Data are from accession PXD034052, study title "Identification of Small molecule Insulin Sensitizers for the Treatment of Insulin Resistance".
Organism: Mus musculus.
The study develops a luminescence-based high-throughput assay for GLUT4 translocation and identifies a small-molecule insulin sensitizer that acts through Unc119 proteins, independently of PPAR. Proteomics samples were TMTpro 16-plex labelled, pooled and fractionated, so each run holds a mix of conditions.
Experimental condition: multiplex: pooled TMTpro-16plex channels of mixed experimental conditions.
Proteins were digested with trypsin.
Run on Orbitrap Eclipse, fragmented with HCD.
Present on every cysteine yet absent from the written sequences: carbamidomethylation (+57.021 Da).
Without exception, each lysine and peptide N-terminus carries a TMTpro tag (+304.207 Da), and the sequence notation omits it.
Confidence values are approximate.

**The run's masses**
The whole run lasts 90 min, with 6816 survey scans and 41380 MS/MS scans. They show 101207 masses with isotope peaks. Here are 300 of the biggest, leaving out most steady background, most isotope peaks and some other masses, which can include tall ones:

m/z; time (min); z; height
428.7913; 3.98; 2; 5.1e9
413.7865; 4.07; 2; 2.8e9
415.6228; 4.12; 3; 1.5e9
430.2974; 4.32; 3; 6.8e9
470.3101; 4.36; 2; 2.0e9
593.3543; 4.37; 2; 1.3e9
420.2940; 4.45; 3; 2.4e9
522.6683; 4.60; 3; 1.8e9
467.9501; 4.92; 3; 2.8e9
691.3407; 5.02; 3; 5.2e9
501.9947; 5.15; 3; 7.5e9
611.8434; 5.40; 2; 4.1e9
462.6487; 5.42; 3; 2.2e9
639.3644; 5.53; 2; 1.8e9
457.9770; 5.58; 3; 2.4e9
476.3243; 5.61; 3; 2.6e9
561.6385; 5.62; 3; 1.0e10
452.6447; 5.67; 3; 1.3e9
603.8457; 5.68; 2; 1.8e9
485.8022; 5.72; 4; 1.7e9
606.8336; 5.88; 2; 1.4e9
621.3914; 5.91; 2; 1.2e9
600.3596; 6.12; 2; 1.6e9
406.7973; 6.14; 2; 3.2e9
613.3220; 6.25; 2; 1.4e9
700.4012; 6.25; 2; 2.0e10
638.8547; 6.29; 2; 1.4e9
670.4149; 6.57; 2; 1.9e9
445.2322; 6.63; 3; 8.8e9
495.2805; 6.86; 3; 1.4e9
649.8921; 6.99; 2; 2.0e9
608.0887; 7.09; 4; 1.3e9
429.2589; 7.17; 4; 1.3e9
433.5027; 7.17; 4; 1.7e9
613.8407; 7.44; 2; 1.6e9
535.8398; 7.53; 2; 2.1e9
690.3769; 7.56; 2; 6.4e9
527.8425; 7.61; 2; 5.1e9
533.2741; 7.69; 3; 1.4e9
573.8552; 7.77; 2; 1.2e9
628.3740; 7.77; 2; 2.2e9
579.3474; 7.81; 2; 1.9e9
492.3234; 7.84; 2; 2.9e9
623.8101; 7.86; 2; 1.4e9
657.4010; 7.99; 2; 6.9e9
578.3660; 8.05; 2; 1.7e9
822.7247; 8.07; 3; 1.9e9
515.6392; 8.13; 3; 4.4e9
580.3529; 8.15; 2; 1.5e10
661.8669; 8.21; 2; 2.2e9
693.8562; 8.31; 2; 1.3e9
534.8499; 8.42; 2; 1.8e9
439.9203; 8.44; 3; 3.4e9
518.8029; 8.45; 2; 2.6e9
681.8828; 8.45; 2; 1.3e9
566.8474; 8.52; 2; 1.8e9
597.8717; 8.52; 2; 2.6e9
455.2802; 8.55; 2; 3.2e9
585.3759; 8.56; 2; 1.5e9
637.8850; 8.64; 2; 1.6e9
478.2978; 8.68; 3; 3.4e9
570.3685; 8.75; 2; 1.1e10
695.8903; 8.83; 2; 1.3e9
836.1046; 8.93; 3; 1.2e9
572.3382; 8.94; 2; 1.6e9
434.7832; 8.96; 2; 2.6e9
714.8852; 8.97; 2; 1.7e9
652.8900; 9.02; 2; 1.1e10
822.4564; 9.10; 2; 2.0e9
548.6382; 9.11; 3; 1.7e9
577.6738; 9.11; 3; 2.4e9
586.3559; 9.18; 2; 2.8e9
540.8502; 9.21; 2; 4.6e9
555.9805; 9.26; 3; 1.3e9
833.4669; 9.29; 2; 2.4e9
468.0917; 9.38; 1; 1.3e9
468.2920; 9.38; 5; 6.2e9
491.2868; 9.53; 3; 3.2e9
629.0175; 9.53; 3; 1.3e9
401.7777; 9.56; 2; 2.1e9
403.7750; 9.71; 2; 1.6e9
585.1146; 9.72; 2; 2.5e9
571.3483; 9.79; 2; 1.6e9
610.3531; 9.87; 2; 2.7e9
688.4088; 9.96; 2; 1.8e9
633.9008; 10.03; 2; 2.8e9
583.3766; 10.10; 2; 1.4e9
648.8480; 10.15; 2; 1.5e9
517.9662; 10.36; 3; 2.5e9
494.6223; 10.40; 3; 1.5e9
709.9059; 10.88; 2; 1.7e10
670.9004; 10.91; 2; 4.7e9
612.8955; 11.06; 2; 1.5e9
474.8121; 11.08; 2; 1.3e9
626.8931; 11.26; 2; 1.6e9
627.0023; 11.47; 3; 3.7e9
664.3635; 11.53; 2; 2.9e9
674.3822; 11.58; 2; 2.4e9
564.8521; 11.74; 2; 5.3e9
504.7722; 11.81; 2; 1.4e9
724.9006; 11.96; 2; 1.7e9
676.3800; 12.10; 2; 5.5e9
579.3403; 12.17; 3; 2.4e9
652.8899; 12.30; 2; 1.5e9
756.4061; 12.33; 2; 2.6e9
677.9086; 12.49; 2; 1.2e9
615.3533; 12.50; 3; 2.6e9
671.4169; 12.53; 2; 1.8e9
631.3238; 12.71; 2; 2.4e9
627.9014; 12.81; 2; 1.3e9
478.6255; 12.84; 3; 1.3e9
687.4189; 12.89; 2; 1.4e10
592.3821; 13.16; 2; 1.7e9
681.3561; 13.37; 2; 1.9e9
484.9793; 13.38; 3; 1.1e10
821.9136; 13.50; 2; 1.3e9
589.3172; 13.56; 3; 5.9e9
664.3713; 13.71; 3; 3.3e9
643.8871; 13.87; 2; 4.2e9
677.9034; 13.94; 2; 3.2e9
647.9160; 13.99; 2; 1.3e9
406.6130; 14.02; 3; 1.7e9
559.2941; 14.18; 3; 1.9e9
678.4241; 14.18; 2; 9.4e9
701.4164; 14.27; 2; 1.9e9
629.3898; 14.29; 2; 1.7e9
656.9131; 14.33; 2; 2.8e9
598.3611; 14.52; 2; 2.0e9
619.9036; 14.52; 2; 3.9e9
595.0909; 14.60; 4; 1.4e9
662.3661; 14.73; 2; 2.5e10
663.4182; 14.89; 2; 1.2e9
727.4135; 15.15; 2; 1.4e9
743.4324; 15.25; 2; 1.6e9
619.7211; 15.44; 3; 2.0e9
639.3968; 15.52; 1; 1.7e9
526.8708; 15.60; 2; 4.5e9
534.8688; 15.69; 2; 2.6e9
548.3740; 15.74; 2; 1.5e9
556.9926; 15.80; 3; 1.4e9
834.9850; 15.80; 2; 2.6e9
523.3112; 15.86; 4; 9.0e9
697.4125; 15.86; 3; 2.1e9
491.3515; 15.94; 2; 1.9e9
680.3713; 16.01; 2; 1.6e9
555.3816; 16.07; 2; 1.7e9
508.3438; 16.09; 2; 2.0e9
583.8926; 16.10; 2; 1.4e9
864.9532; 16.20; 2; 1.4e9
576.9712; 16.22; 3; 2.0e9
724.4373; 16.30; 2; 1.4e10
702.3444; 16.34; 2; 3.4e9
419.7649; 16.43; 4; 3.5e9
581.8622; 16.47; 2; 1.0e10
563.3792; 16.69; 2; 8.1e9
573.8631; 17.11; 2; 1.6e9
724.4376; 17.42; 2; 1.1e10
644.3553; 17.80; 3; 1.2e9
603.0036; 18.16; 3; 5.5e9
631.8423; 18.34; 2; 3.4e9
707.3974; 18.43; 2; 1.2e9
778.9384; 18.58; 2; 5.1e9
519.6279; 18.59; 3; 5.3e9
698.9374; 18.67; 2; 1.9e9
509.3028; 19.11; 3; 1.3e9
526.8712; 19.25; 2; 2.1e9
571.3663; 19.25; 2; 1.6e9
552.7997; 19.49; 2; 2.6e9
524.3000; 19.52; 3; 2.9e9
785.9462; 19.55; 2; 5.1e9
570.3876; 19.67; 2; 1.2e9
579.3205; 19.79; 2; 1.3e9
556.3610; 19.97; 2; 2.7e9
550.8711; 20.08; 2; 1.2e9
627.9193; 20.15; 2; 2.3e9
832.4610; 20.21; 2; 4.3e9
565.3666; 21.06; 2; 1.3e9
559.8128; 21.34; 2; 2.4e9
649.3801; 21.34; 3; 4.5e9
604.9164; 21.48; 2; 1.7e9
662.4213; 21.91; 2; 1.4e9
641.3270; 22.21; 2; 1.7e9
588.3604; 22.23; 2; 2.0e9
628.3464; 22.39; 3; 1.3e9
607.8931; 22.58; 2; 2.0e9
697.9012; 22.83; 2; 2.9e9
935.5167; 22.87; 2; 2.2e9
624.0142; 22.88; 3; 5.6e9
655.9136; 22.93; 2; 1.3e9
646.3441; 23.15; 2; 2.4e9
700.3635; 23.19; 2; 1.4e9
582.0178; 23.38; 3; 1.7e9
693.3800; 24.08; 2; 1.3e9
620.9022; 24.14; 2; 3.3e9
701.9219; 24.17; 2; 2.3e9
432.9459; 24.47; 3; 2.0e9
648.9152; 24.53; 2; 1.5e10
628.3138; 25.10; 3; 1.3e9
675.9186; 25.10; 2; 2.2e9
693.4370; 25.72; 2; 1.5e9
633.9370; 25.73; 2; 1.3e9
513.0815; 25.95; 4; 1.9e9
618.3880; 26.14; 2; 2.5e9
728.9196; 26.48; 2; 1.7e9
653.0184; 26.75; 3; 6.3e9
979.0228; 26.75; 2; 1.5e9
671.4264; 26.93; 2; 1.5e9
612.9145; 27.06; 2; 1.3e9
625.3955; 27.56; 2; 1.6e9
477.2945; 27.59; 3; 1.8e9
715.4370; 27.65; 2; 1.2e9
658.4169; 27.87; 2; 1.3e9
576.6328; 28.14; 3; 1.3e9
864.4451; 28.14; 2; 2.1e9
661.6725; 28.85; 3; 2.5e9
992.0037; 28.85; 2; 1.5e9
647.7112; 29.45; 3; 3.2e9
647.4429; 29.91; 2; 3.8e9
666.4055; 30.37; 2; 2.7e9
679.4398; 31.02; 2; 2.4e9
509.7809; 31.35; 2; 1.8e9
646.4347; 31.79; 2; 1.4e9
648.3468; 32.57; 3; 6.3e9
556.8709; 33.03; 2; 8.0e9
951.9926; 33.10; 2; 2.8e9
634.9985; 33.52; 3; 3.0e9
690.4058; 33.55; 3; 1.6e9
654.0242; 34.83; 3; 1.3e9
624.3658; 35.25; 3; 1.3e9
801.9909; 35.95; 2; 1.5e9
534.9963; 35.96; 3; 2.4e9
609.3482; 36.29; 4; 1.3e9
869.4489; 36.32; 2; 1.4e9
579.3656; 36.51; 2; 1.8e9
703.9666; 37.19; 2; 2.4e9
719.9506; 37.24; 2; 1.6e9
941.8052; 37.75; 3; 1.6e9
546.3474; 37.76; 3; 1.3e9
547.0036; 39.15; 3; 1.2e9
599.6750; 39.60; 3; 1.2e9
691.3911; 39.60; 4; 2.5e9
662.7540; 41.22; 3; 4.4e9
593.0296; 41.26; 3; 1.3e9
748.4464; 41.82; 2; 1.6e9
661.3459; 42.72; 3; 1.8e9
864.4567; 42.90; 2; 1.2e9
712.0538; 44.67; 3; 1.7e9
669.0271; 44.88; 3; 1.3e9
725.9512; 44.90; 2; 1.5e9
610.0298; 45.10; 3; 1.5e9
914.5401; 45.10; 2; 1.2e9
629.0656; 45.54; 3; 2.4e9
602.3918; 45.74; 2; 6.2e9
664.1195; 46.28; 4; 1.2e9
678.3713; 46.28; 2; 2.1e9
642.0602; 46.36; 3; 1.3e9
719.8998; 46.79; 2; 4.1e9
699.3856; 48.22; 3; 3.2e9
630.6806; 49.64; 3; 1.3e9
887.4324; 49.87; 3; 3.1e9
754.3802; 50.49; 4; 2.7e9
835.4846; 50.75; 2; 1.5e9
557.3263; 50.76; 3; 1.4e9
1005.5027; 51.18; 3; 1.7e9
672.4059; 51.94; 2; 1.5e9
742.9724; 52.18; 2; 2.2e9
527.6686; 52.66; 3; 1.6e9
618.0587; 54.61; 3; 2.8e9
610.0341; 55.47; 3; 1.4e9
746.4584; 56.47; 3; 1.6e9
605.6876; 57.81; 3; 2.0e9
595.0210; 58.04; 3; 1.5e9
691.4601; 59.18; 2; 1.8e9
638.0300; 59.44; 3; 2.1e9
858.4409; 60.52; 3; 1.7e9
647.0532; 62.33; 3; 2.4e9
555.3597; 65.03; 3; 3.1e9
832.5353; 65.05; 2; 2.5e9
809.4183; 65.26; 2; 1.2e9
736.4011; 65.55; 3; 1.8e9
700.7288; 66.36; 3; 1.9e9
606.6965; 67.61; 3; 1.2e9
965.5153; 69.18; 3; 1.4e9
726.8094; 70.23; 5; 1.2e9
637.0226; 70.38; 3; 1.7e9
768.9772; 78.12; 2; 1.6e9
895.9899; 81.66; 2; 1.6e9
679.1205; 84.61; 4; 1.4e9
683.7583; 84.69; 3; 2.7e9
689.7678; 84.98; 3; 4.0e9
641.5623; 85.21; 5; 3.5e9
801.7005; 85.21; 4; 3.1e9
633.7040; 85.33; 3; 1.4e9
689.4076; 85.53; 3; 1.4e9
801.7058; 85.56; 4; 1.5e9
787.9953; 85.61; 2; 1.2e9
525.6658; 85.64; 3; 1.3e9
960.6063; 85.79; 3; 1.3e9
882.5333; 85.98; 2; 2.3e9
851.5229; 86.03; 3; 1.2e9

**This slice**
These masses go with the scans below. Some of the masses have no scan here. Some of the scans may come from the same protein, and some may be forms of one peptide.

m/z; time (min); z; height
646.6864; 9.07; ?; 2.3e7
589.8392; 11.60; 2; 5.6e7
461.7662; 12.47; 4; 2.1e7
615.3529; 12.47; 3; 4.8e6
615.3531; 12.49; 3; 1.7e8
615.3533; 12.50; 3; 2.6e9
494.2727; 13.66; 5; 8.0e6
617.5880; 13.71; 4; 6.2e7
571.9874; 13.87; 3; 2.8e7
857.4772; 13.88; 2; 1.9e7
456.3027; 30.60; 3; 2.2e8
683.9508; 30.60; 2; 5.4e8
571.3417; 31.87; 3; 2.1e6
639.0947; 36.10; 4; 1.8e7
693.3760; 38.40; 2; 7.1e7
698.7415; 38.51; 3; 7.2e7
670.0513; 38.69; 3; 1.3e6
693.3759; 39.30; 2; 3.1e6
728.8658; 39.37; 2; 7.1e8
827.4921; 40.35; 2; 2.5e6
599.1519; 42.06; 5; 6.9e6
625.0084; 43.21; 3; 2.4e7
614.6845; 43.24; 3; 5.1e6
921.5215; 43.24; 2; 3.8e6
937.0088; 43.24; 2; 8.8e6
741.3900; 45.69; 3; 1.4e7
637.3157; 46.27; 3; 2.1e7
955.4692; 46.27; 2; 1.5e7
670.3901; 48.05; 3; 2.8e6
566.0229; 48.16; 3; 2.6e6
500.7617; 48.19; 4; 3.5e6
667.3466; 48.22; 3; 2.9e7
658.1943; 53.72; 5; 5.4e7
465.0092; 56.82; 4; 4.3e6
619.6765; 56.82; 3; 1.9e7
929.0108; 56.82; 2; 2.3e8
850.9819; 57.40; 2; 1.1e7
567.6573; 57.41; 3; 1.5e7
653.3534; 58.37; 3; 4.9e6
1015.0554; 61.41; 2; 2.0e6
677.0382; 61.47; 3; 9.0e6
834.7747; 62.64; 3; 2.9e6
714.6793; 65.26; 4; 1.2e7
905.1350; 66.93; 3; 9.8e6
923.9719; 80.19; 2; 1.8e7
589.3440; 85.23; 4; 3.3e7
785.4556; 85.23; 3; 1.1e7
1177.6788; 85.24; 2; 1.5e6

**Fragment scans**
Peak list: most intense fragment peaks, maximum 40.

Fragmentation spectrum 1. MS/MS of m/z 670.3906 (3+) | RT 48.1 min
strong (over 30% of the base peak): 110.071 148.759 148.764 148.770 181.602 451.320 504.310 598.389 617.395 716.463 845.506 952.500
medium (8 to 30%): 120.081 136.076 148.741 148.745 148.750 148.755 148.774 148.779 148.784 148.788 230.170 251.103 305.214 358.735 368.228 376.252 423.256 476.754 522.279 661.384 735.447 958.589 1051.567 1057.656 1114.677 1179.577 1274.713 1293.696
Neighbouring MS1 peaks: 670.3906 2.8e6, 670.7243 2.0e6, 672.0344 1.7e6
Matched peaks:
m/z 451.320: y1
m/z 598.389: y2
m/z 735.447: y3
m/z 368.228: y3++
m/z 952.500: y5
m/z 476.754: y5++
m/z 1051.567: y6
m/z 1293.696: y8
m/z 376.252: b1
m/z 504.310: b2
m/z 617.395: b3
m/z 716.463: b4
m/z 845.506: b5
m/z 958.589: b6
m/z 1057.656: b7
m/z 1114.677: b8
m/z 1274.713: b9
m/z 110.071: immonium H
m/z 120.081: immonium F
m/z 305.214: whole tag
Proposed sequence: AQLVEIVGCHFK (prob. 0.99)

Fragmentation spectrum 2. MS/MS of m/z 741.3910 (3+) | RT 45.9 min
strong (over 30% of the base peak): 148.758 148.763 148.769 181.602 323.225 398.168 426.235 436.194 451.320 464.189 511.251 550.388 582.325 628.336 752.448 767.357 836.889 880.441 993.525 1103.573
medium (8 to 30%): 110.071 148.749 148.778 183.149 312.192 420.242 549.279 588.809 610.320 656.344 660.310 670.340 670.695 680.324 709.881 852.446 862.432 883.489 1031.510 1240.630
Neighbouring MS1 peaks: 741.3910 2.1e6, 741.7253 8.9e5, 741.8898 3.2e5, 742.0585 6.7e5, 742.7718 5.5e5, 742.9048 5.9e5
Matched peaks:
m/z 451.320: y1
m/z 550.388: y2
m/z 752.448: y4
m/z 883.489: y5
m/z 1103.573: y7
m/z 1240.630: y8
m/z 588.809: b9++
m/z 670.340: b10++
m/z 836.889: b13++
m/z 110.071: immonium H
Proposed sequence: PDGGHLTHGYMSDVK (prob. 0.99)

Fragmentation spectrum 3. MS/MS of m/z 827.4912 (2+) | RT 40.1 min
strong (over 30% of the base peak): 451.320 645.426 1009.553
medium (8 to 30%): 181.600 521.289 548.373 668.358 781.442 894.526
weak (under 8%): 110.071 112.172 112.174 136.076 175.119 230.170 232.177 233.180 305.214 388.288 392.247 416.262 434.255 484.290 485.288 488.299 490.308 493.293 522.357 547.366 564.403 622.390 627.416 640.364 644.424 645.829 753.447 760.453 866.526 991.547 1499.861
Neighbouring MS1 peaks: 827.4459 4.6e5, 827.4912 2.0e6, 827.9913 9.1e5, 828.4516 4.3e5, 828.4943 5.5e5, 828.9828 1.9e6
Matched peaks:
m/z 451.320: y1
m/z 548.373: y2
m/z 645.426: y3
m/z 760.453: y4
m/z 392.247: b1
m/z 521.289: b2
m/z 668.358: b3
m/z 781.442: b4
m/z 894.526: b5
m/z 1009.553: b6
m/z 627.416: y3-H2O
m/z 991.547: b6-H2O
m/z 493.293: a2
m/z 640.364: a3
m/z 753.447: a4
m/z 866.526: a5
m/z 305.214: whole tag
Proposed sequence: SEFILDPPK (prob. 0.99)

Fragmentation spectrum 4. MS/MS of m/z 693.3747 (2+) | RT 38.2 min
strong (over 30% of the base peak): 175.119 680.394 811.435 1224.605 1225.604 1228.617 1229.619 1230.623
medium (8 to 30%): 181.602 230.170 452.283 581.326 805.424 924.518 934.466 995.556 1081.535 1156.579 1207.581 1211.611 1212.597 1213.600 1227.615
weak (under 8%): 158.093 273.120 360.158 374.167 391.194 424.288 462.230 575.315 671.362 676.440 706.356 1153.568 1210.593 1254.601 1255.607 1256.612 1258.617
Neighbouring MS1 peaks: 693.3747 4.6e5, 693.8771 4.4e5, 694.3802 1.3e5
Matched peaks:
m/z 175.119: y1
m/z 391.194: y3
m/z 462.230: y4
m/z 575.315: y5
m/z 706.356: y6
m/z 805.424: y7
m/z 934.466: y8
m/z 452.283: b1
m/z 581.326: b2
m/z 680.394: b3
m/z 811.435: b4
m/z 924.518: b5
m/z 995.556: b6
m/z 158.093: y1-NH3
m/z 273.120: y2-NH3
m/z 374.167: y3-NH3
m/z 424.288: a1
m/z 360.158: internal EVM
Proposed sequence: FEVMLATDR (prob. 0.99)

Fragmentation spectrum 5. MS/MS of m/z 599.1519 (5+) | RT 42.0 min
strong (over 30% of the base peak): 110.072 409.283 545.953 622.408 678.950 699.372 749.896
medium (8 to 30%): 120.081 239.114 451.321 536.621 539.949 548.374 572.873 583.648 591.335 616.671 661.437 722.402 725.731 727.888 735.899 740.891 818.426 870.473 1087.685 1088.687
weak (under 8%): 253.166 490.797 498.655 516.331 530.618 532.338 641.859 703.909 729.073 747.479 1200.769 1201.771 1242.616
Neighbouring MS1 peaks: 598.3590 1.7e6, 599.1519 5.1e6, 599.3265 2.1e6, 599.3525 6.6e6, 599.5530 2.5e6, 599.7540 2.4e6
Matched peaks:
m/z 451.321: y1
m/z 548.374: y2
m/z 409.283: y4++
m/z 516.331: y6++
m/z 572.873: y7++
m/z 622.408: y8++
m/z 678.950: y9++
m/z 747.479: y10++
m/z 498.655: y10+++
m/z 532.338: y11+++
m/z 490.797: b6++
m/z 591.335: b9++
m/z 641.859: b10++
m/z 699.372: b11++
m/z 749.896: b12++
m/z 818.426: b13++
m/z 545.953: b13+++
m/z 583.648: b14+++
m/z 616.671: b15+++
m/z 725.731: b18+++
m/z 740.891: b12-H2O++
m/z 239.114: internal TH
m/z 110.072: immonium H
Proposed sequence: RGYSLVSGGTDTHLVLVDLRPK (prob. 0.99)

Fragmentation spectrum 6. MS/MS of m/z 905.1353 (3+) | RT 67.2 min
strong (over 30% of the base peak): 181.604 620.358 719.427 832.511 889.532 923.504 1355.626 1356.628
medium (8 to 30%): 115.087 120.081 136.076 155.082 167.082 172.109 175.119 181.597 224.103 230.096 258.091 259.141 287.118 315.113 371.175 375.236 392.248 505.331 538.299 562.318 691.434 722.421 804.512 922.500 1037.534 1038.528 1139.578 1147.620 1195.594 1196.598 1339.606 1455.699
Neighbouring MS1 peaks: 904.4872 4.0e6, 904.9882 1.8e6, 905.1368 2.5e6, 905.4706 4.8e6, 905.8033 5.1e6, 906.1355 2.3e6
Matched peaks:
m/z 175.119: y1
m/z 375.236: y3
m/z 538.299: y4
m/z 722.421: y6
m/z 922.500: y8
m/z 1037.534: y9
m/z 1195.594: y11
m/z 1355.626: y12
m/z 392.248: b1
m/z 505.331: b2
m/z 620.358: b3
m/z 719.427: b4
m/z 832.511: b5
m/z 889.532: b6
m/z 259.141: y2-NH3
m/z 691.434: a4
m/z 804.512: a5
m/z 155.082: internal GP
m/z 230.096: internal PC-CO
m/z 258.091: internal PC
m/z 315.113: internal GPC
m/z 371.175: internal PCL
m/z 136.076: immonium Y
m/z 1196.598: y11 iso1
m/z 1356.628: y12 iso1
Proposed sequence: SLDVLGPCLVCGTDAEAIYVTR (prob. 0.99)

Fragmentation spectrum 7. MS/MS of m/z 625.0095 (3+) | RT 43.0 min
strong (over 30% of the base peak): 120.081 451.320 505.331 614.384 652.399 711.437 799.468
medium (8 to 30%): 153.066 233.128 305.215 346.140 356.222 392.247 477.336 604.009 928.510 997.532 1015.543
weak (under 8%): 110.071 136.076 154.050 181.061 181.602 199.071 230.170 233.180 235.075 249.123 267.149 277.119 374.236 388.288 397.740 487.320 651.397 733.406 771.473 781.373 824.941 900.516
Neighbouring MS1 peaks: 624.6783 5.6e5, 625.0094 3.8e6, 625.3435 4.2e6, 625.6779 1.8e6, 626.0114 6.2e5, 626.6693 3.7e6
Matched peaks:
m/z 451.320: y1
m/z 614.384: y2
m/z 711.437: y3
m/z 356.222: y3++
m/z 392.247: b1
m/z 505.331: b2
m/z 652.399: b3
m/z 799.468: b4
m/z 928.510: b5
m/z 1015.543: b6
m/z 487.320: b2-H2O
m/z 997.532: b6-H2O
m/z 477.336: a2
m/z 771.473: a4
m/z 900.516: a5
m/z 235.075: internal SM[Oxidation]
m/z 249.123: internal FE-CO
m/z 277.119: internal FE
m/z 120.081: immonium F
m/z 136.076: immonium Y
m/z 305.215: whole tag
Proposed sequence: SIFFESM[Oxidation]PYK (prob. 0.99)

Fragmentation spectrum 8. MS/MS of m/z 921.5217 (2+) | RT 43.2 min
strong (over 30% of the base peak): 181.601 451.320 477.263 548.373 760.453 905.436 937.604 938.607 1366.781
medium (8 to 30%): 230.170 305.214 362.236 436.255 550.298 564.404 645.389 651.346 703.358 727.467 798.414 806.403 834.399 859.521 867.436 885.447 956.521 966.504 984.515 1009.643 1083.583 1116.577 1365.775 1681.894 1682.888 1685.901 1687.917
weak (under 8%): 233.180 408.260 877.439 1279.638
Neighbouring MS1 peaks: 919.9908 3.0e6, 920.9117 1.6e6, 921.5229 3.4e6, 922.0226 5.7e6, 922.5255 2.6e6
Matched peaks:
m/z 451.320: y1
m/z 564.404: y2
m/z 727.467: y3
m/z 937.604: y5
m/z 1365.775: y9
m/z 362.236: b1
m/z 477.263: b2
m/z 703.358: b4
m/z 834.399: b5
m/z 905.436: b6
m/z 806.403: a5
m/z 877.439: a6
m/z 305.214: whole tag
Proposed sequence: GDPEMAPLYLK (prob. 0.99)

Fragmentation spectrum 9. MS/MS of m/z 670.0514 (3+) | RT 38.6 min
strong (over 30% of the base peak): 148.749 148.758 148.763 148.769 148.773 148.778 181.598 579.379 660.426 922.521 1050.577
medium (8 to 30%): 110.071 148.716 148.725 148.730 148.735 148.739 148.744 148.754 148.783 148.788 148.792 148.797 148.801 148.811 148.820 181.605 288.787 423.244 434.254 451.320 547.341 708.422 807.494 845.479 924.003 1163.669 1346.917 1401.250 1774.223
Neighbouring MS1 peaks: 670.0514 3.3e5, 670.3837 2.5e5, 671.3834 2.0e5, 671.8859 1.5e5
Matched peaks:
m/z 451.320: y1
m/z 579.379: y3
m/z 708.422: y4
m/z 845.479: y5
m/z 423.244: y5++
m/z 434.254: b1
m/z 547.341: b2
m/z 660.426: b3
m/z 807.494: b4
m/z 922.521: b5
m/z 1050.577: b6
m/z 1163.669: b7
m/z 110.071: immonium H
Proposed sequence: ELLFDQLHEGAK (prob. 0.99)

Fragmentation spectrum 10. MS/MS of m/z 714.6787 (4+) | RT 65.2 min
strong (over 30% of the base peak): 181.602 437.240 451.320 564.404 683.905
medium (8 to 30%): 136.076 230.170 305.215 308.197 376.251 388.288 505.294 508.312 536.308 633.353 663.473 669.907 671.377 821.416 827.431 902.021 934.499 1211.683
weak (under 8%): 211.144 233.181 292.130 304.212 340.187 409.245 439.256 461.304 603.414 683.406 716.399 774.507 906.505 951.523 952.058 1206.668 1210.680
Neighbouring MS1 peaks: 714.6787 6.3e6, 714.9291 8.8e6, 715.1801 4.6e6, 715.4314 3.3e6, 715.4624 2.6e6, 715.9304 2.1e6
Matched peaks:
m/z 451.320: y1
m/z 564.404: y2
m/z 663.473: y3
m/z 376.251: b1
m/z 505.294: b2
m/z 633.353: b3
m/z 821.416: b5
m/z 934.499: b6
m/z 683.905: b7++
m/z 902.021: b11++
m/z 774.507: y4-NH3
m/z 906.505: a6
m/z 211.144: internal PL
m/z 292.130: internal YQ
m/z 308.197: internal PPL
m/z 340.187: internal PLE
m/z 437.240: internal PPLE
m/z 439.256: internal PLEV
m/z 536.308: internal PPLEV
m/z 603.414: internal GLK
m/z 136.076: immonium Y
m/z 305.215: whole tag
Proposed sequence: AEQMGLKPPLEVYQVLK (prob. 0.99)

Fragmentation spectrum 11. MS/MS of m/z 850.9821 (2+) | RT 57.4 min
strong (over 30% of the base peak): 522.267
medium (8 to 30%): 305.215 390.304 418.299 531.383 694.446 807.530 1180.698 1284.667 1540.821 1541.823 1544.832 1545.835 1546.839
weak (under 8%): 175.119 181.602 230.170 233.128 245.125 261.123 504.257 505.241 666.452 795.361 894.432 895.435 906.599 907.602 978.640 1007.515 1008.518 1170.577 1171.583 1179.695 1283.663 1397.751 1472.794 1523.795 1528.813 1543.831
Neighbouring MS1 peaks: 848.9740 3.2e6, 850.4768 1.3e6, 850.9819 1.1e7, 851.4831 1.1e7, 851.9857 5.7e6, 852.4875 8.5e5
Matched peaks:
m/z 175.119: y1
m/z 522.267: y4
m/z 795.361: y7
m/z 894.432: y8
m/z 1007.515: y9
m/z 504.257: y9++
m/z 1170.577: y10
m/z 1283.663: y11
m/z 418.299: b1
m/z 531.383: b2
m/z 694.446: b3
m/z 807.530: b4
m/z 906.599: b5
m/z 1179.695: b8
m/z 245.125: y2-NH3
m/z 505.241: y4-NH3
m/z 390.304: a1
m/z 666.452: a3
m/z 233.128: internal PY-CO
m/z 261.123: internal PY
m/z 305.215: whole tag
m/z 895.435: y8 iso1
m/z 907.602: b5 iso1
Proposed sequence: ILYIVASDPYSR (prob. 0.99)

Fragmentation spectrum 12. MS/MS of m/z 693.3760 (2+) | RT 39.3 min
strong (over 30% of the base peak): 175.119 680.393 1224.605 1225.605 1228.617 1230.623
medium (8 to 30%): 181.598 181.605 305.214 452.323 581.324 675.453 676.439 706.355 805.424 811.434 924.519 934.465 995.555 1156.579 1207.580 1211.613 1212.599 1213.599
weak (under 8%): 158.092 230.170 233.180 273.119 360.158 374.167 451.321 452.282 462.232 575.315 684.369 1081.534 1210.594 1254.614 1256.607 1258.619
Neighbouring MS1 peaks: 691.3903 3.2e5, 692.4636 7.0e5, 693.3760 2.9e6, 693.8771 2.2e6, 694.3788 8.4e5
The same precursor as scan 4. Recurring here: scan 4's b5, b6, y1, y4, y5, y6, y7 and y8.
Matched peaks:
m/z 175.119: y1
m/z 462.232: y4
m/z 575.315: y5
m/z 706.355: y6
m/z 805.424: y7
m/z 934.465: y8
m/z 452.282: b1
m/z 581.324: b2
m/z 680.393: b3
m/z 811.434: b4
m/z 924.519: b5
m/z 995.555: b6
m/z 158.092: y1-NH3
m/z 273.119: y2-NH3
m/z 374.167: y3-NH3
m/z 684.369: precursor-H2O++
m/z 360.158: internal EVM
m/z 305.214: whole tag
Proposed sequence: FEVMLATDR (prob. 0.99)

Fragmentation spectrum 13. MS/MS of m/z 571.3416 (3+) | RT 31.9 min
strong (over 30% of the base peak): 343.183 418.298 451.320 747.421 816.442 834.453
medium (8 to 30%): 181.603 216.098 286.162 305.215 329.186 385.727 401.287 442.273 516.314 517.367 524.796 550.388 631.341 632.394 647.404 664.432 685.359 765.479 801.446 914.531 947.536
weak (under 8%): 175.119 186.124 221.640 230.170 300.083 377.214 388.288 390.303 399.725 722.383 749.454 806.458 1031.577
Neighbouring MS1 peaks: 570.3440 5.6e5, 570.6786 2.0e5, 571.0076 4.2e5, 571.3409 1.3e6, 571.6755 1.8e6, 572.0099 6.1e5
Matched peaks:
m/z 451.320: y1
m/z 550.388: y2
m/z 664.432: y3
m/z 765.479: y4
m/z 418.298: b1
m/z 517.367: b2
m/z 632.394: b3
m/z 747.421: b4
m/z 834.453: b5
m/z 947.536: b6
m/z 647.404: y3-NH3
m/z 816.442: b5-H2O
m/z 390.303: a1
m/z 806.458: a5
m/z 216.098: internal TN
m/z 305.215: whole tag
Proposed sequence: LVDDSITNVK (prob. 0.99)

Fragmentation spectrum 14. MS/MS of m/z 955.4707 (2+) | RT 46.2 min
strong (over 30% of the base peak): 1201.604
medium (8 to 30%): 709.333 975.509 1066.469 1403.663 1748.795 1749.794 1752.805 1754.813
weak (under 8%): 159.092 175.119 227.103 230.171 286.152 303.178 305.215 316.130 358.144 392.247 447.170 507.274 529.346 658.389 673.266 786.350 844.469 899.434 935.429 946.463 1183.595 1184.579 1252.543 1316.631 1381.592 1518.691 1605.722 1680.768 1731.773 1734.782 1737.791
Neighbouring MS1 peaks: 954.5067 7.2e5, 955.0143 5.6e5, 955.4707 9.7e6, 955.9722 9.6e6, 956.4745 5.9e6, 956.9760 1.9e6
Matched peaks:
m/z 175.119: y1
m/z 303.178: y2
m/z 529.346: y4
m/z 658.389: y5
m/z 844.469: y6
m/z 975.509: y7
m/z 1201.604: y9
m/z 1316.631: y10
m/z 1403.663: y11
m/z 1518.691: y12
m/z 392.247: b1
m/z 507.274: b2
m/z 709.333: b4
m/z 935.429: b6
m/z 1066.469: b7
m/z 1252.543: b8
m/z 1381.592: b9
m/z 286.152: y2-NH3
m/z 1183.595: y9-H2O
m/z 1184.579: y9-NH3
m/z 946.463: precursor-H2O++
m/z 227.103: internal PE
m/z 316.130: internal WE
m/z 358.144: internal PEM
m/z 447.170: internal EMW
m/z 673.266: internal PEMWE
m/z 786.350: internal PEMWEL
m/z 159.092: immonium W
m/z 305.215: whole tag
Proposed sequence: SDSDPEMWELLQR (prob. 0.99)

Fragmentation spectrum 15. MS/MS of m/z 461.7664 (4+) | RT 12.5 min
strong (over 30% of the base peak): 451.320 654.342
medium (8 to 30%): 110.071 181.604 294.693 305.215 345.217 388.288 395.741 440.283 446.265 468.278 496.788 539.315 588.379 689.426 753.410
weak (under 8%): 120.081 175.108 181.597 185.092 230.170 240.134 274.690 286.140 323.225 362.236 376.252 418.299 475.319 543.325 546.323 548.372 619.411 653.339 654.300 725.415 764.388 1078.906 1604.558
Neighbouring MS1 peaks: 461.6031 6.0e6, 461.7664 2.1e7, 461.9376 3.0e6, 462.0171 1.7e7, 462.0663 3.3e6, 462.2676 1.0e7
Matched peaks:
m/z 451.320: y1
m/z 588.379: y2
m/z 294.693: y2++
m/z 689.426: y3
m/z 345.217: y3++
m/z 395.741: y4++
m/z 446.265: y5++
m/z 496.788: y6++
m/z 546.323: y7++
m/z 468.278: b1
m/z 539.315: b2
m/z 654.342: b3
m/z 753.410: b4
m/z 440.283: a1
m/z 725.415: a4
m/z 286.140: internal ADV
m/z 110.071: immonium H
m/z 305.215: whole tag
Proposed sequence: YADVVTTTTHK (prob. 0.99)

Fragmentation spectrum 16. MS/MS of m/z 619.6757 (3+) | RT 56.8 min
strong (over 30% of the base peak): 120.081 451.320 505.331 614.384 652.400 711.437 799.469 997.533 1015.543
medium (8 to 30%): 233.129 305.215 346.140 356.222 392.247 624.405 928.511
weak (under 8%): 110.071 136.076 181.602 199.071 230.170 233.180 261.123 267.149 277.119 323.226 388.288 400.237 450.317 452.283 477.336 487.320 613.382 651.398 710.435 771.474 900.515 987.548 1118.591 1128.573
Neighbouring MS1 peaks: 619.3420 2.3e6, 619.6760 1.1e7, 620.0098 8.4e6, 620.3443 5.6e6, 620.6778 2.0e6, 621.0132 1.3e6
Relative to scan 7, this peptide measures about 16.00 Da lighter. Shared peaks include scan 7's b3, b4, b5, b6, y1, y2, y3 and y3++.
Matched peaks:
m/z 451.320: y1
m/z 614.384: y2
m/z 711.437: y3
m/z 356.222: y3++
m/z 392.247: b1
m/z 505.331: b2
m/z 652.400: b3
m/z 799.469: b4
m/z 928.511: b5
m/z 1015.543: b6
m/z 487.320: b2-H2O
m/z 997.533: b6-H2O
m/z 1128.573: b7-H2O
m/z 477.336: a2
m/z 624.405: a3
m/z 771.474: a4
m/z 900.515: a5
m/z 987.548: a6
m/z 233.129: internal PY-CO
m/z 261.123: internal PY
m/z 277.119: internal FE
m/z 120.081: immonium F
m/z 136.076: immonium Y
m/z 305.215: whole tag
Proposed sequence: SIFFESMPYK (prob. 0.99)

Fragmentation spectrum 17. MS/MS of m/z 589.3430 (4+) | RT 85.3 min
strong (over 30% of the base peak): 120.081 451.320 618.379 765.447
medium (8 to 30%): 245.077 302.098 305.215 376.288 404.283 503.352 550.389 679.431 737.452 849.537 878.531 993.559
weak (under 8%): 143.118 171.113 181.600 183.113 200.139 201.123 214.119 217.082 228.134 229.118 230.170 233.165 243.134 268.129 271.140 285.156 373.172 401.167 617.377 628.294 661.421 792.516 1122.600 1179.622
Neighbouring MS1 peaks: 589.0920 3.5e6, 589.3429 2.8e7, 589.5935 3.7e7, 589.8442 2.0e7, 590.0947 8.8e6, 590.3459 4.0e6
Matched peaks:
m/z 451.320: y1
m/z 550.389: y2
m/z 679.431: y3
m/z 792.516: y4
m/z 849.537: y5
m/z 404.283: b1
m/z 503.352: b2
m/z 618.379: b3
m/z 765.447: b4
m/z 878.531: b5
m/z 993.559: b6
m/z 1122.600: b7
m/z 1179.622: b8
m/z 661.421: y3-H2O
m/z 376.288: a1
m/z 737.452: a4
m/z 143.118: internal IG-CO
m/z 171.113: internal IG
m/z 200.139: internal NI-CO
m/z 201.123: internal ID-CO
m/z 214.119: internal VN
m/z 217.082: internal DE-CO
m/z 228.134: internal NI
m/z 229.118: internal ID
m/z 243.134: internal LE
m/z 245.077: internal DE
m/z 271.140: internal GVN
m/z 285.156: internal NIG
m/z 302.098: internal DEG
m/z 401.167: internal DEGV
m/z 120.081: immonium F
m/z 305.215: whole tag
Proposed sequence: VVDFIDEGVNIGLEVK (prob. 0.99)

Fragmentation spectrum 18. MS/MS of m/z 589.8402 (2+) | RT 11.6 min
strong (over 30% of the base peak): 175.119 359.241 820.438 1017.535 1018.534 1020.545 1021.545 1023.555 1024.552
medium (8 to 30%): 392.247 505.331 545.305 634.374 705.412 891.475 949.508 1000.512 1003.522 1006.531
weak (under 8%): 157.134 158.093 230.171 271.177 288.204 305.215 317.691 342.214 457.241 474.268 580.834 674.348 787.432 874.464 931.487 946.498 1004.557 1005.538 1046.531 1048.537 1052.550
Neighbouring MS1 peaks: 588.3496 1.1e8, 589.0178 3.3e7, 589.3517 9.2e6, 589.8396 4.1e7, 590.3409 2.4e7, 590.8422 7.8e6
Matched peaks:
m/z 175.119: y1
m/z 288.204: y2
m/z 359.241: y3
m/z 474.268: y4
m/z 545.305: y5
m/z 674.348: y6
m/z 787.432: y7
m/z 392.247: b1
m/z 505.331: b2
m/z 634.374: b3
m/z 705.412: b4
m/z 820.438: b5
m/z 891.475: b6
m/z 1004.557: b7
m/z 158.093: y1-NH3
m/z 271.177: y2-NH3
m/z 342.214: y3-NH3
m/z 457.241: y4-NH3
m/z 580.834: precursor-H2O++
m/z 305.215: whole tag
Proposed sequence: SLEADALR (prob. 0.99)

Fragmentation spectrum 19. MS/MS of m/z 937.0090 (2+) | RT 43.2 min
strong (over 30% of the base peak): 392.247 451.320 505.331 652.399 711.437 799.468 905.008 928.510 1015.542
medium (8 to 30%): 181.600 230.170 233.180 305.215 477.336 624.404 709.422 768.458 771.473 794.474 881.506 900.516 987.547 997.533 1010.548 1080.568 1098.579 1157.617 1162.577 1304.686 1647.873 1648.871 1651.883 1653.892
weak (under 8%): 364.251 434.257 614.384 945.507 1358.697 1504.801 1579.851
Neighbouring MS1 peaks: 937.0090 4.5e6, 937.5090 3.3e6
The same neutral mass as scan 7, at another charge and at about the same time. Shared peaks include scan 7's b2, b3, b4, b5, b6, y1, y2 and y3.
Matched peaks:
m/z 451.320: y1
m/z 614.384: y2
m/z 711.437: y3
m/z 945.507: y5
m/z 392.247: b1
m/z 505.331: b2
m/z 652.399: b3
m/z 799.468: b4
m/z 928.510: b5
m/z 1015.542: b6
m/z 1162.577: b7
m/z 794.474: y4-CH4SO
m/z 881.506: y5-CH4SO
m/z 1010.548: y6-CH4SO
m/z 1157.617: y7-CH4SO
m/z 1304.686: y8-CH4SO
m/z 997.533: b6-H2O
m/z 1098.579: b7-CH4SO
m/z 1358.697: b9-CH4SO
m/z 364.251: a1
m/z 477.336: a2
m/z 624.404: a3
m/z 771.473: a4
m/z 900.516: a5
m/z 987.547: a6
m/z 905.008: precursor-CH4SO++
m/z 305.215: whole tag
Proposed sequence: SIFFESM[Oxidation]PYK (prob. 0.99)

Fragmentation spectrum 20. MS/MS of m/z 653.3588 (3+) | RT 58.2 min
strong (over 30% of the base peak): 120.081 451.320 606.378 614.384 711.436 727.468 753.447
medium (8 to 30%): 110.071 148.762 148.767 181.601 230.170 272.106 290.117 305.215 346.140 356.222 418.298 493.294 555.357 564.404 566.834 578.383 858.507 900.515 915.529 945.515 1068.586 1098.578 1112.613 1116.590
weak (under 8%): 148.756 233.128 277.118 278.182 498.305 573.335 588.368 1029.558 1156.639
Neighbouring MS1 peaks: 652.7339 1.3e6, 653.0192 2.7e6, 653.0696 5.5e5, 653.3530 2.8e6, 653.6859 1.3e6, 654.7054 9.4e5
Compared with scan 16, the neutral mass is about 101.05 Da heavier. Recurring here: that scan's y1, y2, y3 and y3++. Shifted by that mass: scan 16's b1 to 493.294 (b2 here), b2 to 606.378 (b3 here), b3 to 753.447 (b4 here), b4 to 900.515 (b5 here), b5 to 1029.558 (b6 here).
Matched peaks:
m/z 451.320: y1
m/z 614.384: y2
m/z 711.436: y3
m/z 356.222: y3++
m/z 493.294: b2
m/z 606.378: b3
m/z 753.447: b4
m/z 900.515: b5
m/z 1029.558: b6
m/z 1116.590: b7
m/z 588.368: b3-H2O
m/z 1098.578: b7-H2O
m/z 578.383: a3
m/z 277.118: internal FE
m/z 120.081: immonium F
m/z 305.215: whole tag
Proposed sequence: TSIFFESMPYK (prob. 0.99)

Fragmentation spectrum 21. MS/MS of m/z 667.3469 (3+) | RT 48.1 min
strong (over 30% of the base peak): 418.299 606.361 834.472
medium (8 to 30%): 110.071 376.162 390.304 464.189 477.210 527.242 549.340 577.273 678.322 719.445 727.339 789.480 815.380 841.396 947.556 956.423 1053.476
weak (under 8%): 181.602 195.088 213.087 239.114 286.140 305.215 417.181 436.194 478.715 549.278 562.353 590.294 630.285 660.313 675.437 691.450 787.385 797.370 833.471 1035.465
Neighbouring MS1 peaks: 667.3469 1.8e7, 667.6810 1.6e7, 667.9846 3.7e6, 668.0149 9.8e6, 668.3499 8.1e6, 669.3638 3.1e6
Matched peaks:
m/z 376.162: y3
m/z 477.210: y4
m/z 590.294: y5
m/z 841.396: y8
m/z 956.423: y9
m/z 478.715: y9++
m/z 1053.476: y10
m/z 527.242: y10++
m/z 418.299: b1
m/z 549.340: b2
m/z 606.361: b3
m/z 719.445: b4
m/z 834.472: b5
m/z 947.556: b6
m/z 1035.465: y10-H2O
m/z 390.304: a1
m/z 691.450: a4
m/z 195.088: internal GH
m/z 213.087: internal PD
m/z 239.114: internal TH
m/z 286.140: internal GLD
m/z 417.181: internal MGLD
m/z 464.189: internal PDGGH
m/z 577.273: internal PDGGHL
m/z 110.071: immonium H
m/z 305.215: whole tag
Proposed sequence: IMGLDLPDGGHLTHGY (prob. 0.99)

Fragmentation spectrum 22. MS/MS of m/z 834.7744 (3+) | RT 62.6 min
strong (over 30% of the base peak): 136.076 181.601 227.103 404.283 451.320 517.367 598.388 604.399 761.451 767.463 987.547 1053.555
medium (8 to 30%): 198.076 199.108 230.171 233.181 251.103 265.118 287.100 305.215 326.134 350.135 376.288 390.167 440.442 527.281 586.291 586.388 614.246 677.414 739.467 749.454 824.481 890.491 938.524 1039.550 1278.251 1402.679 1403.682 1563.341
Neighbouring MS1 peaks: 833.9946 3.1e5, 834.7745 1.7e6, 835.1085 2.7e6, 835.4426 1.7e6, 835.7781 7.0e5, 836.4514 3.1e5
Matched peaks:
m/z 451.320: y1
m/z 598.388: y2
m/z 761.451: y3
m/z 890.491: y4
m/z 987.547: y5
m/z 404.283: b1
m/z 517.367: b2
m/z 604.399: b3
m/z 767.463: b4
m/z 824.481: b5
m/z 938.524: b6
m/z 1053.555: b7
m/z 1402.679: b10
m/z 586.388: b3-H2O
m/z 749.454: b4-H2O
m/z 376.288: a1
m/z 739.467: a4
m/z 199.108: internal PE-CO
m/z 227.103: internal PE
m/z 251.103: internal SY
m/z 287.100: internal GND
m/z 350.135: internal DYA
m/z 390.167: internal PEY
m/z 136.076: immonium Y
m/z 305.215: whole tag
m/z 1403.682: b10 iso1
Proposed sequence: VISYGNDYADLPEYFK (prob. 0.99)

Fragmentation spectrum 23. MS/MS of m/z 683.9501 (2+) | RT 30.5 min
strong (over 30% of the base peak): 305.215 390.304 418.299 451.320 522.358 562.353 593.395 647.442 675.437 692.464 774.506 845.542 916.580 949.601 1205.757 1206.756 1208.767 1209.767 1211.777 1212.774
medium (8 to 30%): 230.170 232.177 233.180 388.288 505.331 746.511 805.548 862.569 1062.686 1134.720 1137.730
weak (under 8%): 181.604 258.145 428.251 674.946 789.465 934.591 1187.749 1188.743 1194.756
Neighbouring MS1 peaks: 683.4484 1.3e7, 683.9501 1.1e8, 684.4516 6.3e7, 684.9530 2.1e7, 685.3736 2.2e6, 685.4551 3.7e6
Matched peaks:
m/z 451.320: y1
m/z 522.358: y2
m/z 593.395: y3
m/z 692.464: y4
m/z 805.548: y5
m/z 862.569: y6
m/z 949.601: y7
m/z 418.299: b1
m/z 505.331: b2
m/z 562.353: b3
m/z 675.437: b4
m/z 774.506: b5
m/z 845.542: b6
m/z 916.580: b7
m/z 390.304: a1
m/z 647.442: a4
m/z 746.511: a5
m/z 674.946: precursor-H2O++
m/z 258.145: internal SGL
m/z 305.215: whole tag
Proposed sequence: ISGLVAAK (prob. 0.99)

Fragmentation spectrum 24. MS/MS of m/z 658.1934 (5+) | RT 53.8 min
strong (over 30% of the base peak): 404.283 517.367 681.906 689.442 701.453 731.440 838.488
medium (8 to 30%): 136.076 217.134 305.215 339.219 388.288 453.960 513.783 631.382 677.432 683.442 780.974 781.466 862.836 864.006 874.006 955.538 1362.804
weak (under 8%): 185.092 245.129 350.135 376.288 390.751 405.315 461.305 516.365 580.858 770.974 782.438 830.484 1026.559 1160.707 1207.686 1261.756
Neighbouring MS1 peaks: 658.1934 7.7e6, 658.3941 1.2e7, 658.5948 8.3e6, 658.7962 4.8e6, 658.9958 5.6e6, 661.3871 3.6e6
Matched peaks:
m/z 1160.707: y7
m/z 580.858: y7++
m/z 1261.756: y8
m/z 631.382: y8++
m/z 1362.804: y9
m/z 681.906: y9++
m/z 731.440: y10++
m/z 780.974: y11++
m/z 838.488: y12++
m/z 874.006: y13++
m/z 955.538: y14++
m/z 781.466: y15+++
m/z 830.484: y16+++
m/z 862.836: y17+++
m/z 404.283: b1
m/z 517.367: b2
m/z 701.453: b4
m/z 689.442: b7++
m/z 770.974: b8++
m/z 864.006: b10++
m/z 683.442: b4-H2O
m/z 376.288: a1
m/z 185.092: internal PS
m/z 217.134: internal PF-CO
m/z 245.129: internal PF
m/z 350.135: internal YAD
m/z 677.432: internal PFK
m/z 782.438: internal KYAD
m/z 1026.559: internal PFKYAD
m/z 136.076: immonium Y
m/z 305.215: whole tag
Proposed sequence: VIPSPFKYADVVTTTTHKTLR (prob. 0.99)

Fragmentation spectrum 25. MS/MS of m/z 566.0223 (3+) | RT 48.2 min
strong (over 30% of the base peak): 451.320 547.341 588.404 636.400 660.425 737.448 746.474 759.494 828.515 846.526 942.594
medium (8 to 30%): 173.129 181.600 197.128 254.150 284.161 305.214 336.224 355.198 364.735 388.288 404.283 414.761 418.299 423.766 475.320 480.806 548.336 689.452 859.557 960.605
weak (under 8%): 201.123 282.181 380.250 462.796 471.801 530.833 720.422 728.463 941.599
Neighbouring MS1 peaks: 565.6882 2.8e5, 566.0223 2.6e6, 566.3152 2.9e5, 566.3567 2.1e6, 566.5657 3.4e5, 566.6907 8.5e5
Matched peaks:
m/z 451.320: y1
m/z 636.400: y3
m/z 737.448: y4
m/z 418.299: b1
m/z 547.341: b2
m/z 660.425: b3
m/z 759.494: b4
m/z 846.526: b5
m/z 548.336: y2-NH3
m/z 720.422: y4-NH3
m/z 828.515: b5-H2O
m/z 941.599: b6-H2O
m/z 173.129: internal SI-CO
m/z 201.123: internal SI
m/z 305.214: whole tag
Proposed sequence: LELVSITANK (prob. 0.99)

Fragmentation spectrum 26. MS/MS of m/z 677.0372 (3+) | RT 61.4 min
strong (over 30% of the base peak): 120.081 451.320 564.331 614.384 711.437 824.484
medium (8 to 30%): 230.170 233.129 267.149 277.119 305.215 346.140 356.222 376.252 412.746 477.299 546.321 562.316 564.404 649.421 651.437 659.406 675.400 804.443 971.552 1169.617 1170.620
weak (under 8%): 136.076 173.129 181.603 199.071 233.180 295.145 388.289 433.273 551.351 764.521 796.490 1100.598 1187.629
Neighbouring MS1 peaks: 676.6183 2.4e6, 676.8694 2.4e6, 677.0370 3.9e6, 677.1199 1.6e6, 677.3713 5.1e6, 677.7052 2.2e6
Relative to scan 20, the neutral mass is about 71.04 Da heavier. The peaks in common include scan 20's y1, y2, y3 and y3++. Moved by the same mass: that scan's b2 to 564.331 (b3 here), b4 to 824.484 (b5 here), b5 to 971.552 (b6 here), b6 to 1100.598 (b7 here), b7 to 1187.629 (b8 here).
Matched peaks:
m/z 451.320: y1
m/z 614.384: y2
m/z 711.437: y3
m/z 356.222: y3++
m/z 376.252: b1
m/z 477.299: b2
m/z 564.331: b3
m/z 824.484: b5
m/z 971.552: b6
m/z 1100.598: b7
m/z 1187.629: b8
m/z 546.321: b3-H2O
m/z 659.406: b4-H2O
m/z 1169.617: b8-H2O
m/z 796.490: a5
m/z 267.149: internal FF-CO
m/z 277.119: internal FE
m/z 295.145: internal FF
m/z 120.081: immonium F
m/z 136.076: immonium Y
m/z 305.215: whole tag
m/z 1170.620: b8-H2O iso1
Proposed sequence: ATSIFFESMPYK (prob. 0.99)

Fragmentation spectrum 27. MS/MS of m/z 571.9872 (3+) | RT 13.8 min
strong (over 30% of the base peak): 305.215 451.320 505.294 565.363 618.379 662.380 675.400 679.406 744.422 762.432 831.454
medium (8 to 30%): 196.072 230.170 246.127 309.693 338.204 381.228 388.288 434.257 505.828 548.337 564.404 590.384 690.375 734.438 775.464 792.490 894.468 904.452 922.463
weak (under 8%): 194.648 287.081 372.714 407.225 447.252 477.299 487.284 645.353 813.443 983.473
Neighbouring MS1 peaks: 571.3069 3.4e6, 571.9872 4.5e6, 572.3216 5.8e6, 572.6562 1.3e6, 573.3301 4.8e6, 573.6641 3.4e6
Matched peaks:
m/z 451.320: y1
m/z 565.363: y2
m/z 679.406: y3
m/z 792.490: y4
m/z 434.257: b1
m/z 505.294: b2
m/z 618.379: b3
m/z 675.400: b4
m/z 762.432: b5
m/z 922.463: b6
m/z 548.337: y2-NH3
m/z 662.380: y3-NH3
m/z 775.464: y4-NH3
m/z 487.284: b2-H2O
m/z 744.422: b5-H2O
m/z 904.452: b6-H2O
m/z 477.299: a2
m/z 590.384: a3
m/z 734.438: a5
m/z 894.468: a6
m/z 305.215: whole tag
Proposed sequence: EALGSCLNNK (prob. 0.99)

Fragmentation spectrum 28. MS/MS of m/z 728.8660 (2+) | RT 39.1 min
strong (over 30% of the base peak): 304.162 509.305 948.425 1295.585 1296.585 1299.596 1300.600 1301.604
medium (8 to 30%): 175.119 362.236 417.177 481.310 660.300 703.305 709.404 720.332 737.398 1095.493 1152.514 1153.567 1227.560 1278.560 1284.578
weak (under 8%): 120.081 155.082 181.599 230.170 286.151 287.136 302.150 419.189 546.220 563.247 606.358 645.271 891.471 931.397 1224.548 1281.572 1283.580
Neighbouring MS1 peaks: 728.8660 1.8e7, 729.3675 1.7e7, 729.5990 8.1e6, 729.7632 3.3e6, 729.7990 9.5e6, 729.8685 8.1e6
Matched peaks:
m/z 175.119: y1
m/z 304.162: y2
m/z 419.189: y3
m/z 720.332: y6
m/z 948.425: y8
m/z 1095.493: y9
m/z 362.236: b1
m/z 509.305: b2
m/z 606.358: b3
m/z 737.398: b4
m/z 891.471: b6
m/z 1153.567: b8
m/z 286.151: y2-H2O
m/z 287.136: y2-NH3
m/z 703.305: y6-NH3
m/z 931.397: y8-NH3
m/z 481.310: a2
m/z 709.404: a4
m/z 155.082: internal PG
m/z 302.150: internal PGF
m/z 417.177: internal PGFD
m/z 546.220: internal PGFDE
m/z 645.271: internal PMPGFD
m/z 120.081: immonium F
Proposed sequence: GFPMPGFDER (prob. 0.99)

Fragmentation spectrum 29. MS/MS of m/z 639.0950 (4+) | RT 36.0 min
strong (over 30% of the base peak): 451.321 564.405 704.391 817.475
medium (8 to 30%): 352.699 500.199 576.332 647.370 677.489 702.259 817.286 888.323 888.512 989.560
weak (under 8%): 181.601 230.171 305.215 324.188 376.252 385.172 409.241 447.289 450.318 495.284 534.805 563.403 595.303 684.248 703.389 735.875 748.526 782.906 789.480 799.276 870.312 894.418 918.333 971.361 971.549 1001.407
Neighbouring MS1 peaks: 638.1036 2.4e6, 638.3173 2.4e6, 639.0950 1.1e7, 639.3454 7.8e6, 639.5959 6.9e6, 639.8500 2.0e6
Matched peaks:
m/z 451.321: y1
m/z 564.405: y2
m/z 677.489: y3
m/z 748.526: y4
m/z 782.906: y12++
m/z 376.252: b1
m/z 447.289: b2
m/z 576.332: b3
m/z 647.370: b4
m/z 704.391: b5
m/z 817.475: b6
m/z 888.512: b7
m/z 989.560: b8
m/z 971.549: b8-H2O
m/z 789.480: a6
m/z 385.172: internal PGTE
m/z 500.199: internal PGTED
m/z 305.215: whole tag
Proposed sequence: AAEAGIATPGTEDSDDALLK (prob. 0.99)

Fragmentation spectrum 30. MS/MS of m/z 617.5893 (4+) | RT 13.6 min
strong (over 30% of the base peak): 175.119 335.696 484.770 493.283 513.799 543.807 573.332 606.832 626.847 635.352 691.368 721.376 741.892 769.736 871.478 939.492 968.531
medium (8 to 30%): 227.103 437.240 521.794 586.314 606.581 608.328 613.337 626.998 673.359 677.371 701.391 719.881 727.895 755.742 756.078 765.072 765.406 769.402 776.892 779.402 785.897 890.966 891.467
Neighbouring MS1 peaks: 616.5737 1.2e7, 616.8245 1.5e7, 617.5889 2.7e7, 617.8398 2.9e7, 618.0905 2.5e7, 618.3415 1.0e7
Matched peaks:
m/z 175.119: y1
m/z 635.352: y5
m/z 493.283: y8++
m/z 543.807: y9++
m/z 608.328: y10++
m/z 721.376: y12++
m/z 785.897: y13++
m/z 890.966: y15++
m/z 939.492: y16++
m/z 513.799: b6++
m/z 626.847: b8++
m/z 691.368: b9++
m/z 741.892: b10++
m/z 765.072: b17+++
m/z 871.478: y7-NH3
m/z 968.531: y8-NH3
m/z 484.770: y8-NH3++
m/z 776.892: y13-H2O++
m/z 573.332: b2-NH3
m/z 335.696: b3-NH3++
m/z 613.337: precursor-NH3++++
m/z 227.103: internal EP
m/z 437.240: internal PPIE
m/z 765.406: b17+++ iso1
m/z 891.467: y15++ iso1
Proposed sequence: ERPPIEPEETPPRPSLYR (prob. 0.99)

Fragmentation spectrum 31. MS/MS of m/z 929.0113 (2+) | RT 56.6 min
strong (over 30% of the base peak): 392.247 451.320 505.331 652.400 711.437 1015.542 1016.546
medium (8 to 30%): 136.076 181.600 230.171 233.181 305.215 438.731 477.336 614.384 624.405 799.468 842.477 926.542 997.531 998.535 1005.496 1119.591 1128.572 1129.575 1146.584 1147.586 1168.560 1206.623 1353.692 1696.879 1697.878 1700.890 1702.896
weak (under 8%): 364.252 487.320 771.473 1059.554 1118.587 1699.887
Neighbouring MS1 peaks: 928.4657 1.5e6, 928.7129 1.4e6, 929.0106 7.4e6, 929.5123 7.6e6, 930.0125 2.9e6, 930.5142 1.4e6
The same neutral mass as scan 16, in a different charge state and at about the same time. Shared peaks include that scan's b1, b2, b3, b4, b6, y1, y2 and y3.
Matched peaks:
m/z 451.320: y1
m/z 614.384: y2
m/z 711.437: y3
m/z 842.477: y4
m/z 392.247: b1
m/z 505.331: b2
m/z 652.400: b3
m/z 799.468: b4
m/z 1015.542: b6
m/z 1146.584: b7
m/z 487.320: b2-H2O
m/z 997.531: b6-H2O
m/z 1128.572: b7-H2O
m/z 364.252: a1
m/z 477.336: a2
m/z 624.405: a3
m/z 771.473: a4
m/z 1118.587: a7
m/z 136.076: immonium Y
m/z 305.215: whole tag
m/z 1016.546: b6 iso1
m/z 1119.591: a7 iso1
Proposed sequence: SIFFESMPYK (prob. 0.99)

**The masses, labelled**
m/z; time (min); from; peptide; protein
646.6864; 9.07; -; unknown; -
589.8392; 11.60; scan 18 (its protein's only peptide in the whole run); SLEADALR; Uap1l1 (rests on one peptide)
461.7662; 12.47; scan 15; YADVVTTTTHK; Shmt2
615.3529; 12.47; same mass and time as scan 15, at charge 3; YADVVTTTTHK; Shmt2
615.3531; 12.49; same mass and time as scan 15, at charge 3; YADVVTTTTHK; Shmt2
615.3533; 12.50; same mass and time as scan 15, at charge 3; YADVVTTTTHK; Shmt2
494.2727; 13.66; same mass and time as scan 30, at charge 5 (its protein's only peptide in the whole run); ERPPIEPEETPPRPSLYR; Agk (rests on one peptide)
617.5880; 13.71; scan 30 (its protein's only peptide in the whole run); ERPPIEPEETPPRPSLYR; Agk (rests on one peptide)
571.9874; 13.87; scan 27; EALGSCLNNK; Shmt2 (or a close relative)
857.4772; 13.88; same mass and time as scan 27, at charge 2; EALGSCLNNK; Shmt2 (or a close relative)
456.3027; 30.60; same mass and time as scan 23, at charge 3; ISGLVAAK; Shmt2
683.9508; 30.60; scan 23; ISGLVAAK; Shmt2
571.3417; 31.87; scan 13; LVDDSITNVK; Pcmt1
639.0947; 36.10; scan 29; AAEAGIATPGTEDSDDALLK; Psmd4
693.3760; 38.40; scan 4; FEVMLATDR; Pcmt1
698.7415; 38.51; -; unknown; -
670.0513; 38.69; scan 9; ELLFDQLHEGAK; Pcmt1
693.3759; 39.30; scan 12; FEVMLATDR; Pcmt1
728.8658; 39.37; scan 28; GFPMPGFDER; Shmt2
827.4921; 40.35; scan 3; SEFILDPPK; Hectd1
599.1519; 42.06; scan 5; RGYSLVSGGTDTHLVLVDLRPK; Shmt2
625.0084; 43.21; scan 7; SIFFESM[Oxidation]PYK; Shmt2 (or a close relative)
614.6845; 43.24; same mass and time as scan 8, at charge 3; GDPEMAPLYLK; Hectd1
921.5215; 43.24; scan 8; GDPEMAPLYLK; Hectd1
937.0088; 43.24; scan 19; SIFFESM[Oxidation]PYK; Shmt2 (or a close relative)
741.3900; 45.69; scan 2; PDGGHLTHGYMSDVK; Shmt2
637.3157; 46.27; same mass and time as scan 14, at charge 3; SDSDPEMWELLQR; Shmt2
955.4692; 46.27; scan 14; SDSDPEMWELLQR; Shmt2
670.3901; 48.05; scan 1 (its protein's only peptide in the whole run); AQLVEIVGCHFK; Sap30 (rests on one peptide)
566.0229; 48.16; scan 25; LELVSITANK; Shmt2
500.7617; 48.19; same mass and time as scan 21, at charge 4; IMGLDLPDGGHLTHGY; Shmt2
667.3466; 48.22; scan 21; IMGLDLPDGGHLTHGY; Shmt2
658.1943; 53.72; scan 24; VIPSPFKYADVVTTTTHKTLR; Shmt2
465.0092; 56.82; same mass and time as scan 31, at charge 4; SIFFESMPYK; Shmt2 (or a close relative)
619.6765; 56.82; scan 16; SIFFESMPYK; Shmt2 (or a close relative)
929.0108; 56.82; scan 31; SIFFESMPYK; Shmt2 (or a close relative)
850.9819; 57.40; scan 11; ILYIVASDPYSR; Hectd1
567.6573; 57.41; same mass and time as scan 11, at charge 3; ILYIVASDPYSR; Hectd1
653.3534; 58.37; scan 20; TSIFFESMPYK; Shmt2 (or a close relative)
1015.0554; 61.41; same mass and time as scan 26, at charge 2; ATSIFFESMPYK; Shmt2 (or a close relative)
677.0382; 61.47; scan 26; ATSIFFESMPYK; Shmt2 (or a close relative)
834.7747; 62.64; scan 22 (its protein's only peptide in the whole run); VISYGNDYADLPEYFK; Fam118b (rests on one peptide)
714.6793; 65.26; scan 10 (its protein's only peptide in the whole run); AEQMGLKPPLEVYQVLK; Pold4 (rests on one peptide)
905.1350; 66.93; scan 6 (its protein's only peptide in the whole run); SLDVLGPCLVCGTDAEAIYVTR; Nup43 (rests on one peptide)
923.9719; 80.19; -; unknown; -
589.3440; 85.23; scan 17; VVDFIDEGVNIGLEVK; Shmt2
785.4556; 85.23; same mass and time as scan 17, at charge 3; VVDFIDEGVNIGLEVK; Shmt2
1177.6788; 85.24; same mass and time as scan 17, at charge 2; VVDFIDEGVNIGLEVK; Shmt2

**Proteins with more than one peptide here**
- Scans 2, 5, 7, 14, 15, 16, 17, 19, 20, 21, 23, 24, 25, 26, 27, 28 and 31: 14 peptides of Serine hydroxymethyltransferase, mitochondrial (Shmt2, Q9CZN7). These scans cover residues 50-62, 86-95, 161-181, 185-196, 255-283, 368-389, 400-409, 444-459 and 495-504 of its 504 residues. 4 of the peptides could also come from a close relative.
- Scans 3, 8 and 11: 3 peptides of E3 ubiquitin-protein ligase HECTD1 (Hectd1, Q69ZR2). These scans cover residues 513-523, 2011-2022 and 2330-2338 of its 2618 residues.
- Scans 4, 9, 12 and 13: 3 peptides of Protein-L-isoaspartate(D-aspartate) O-methyltransferase (Pcmt1, P23506). These scans cover residues 29-37, 70-81 and 115-124 of its 227 residues.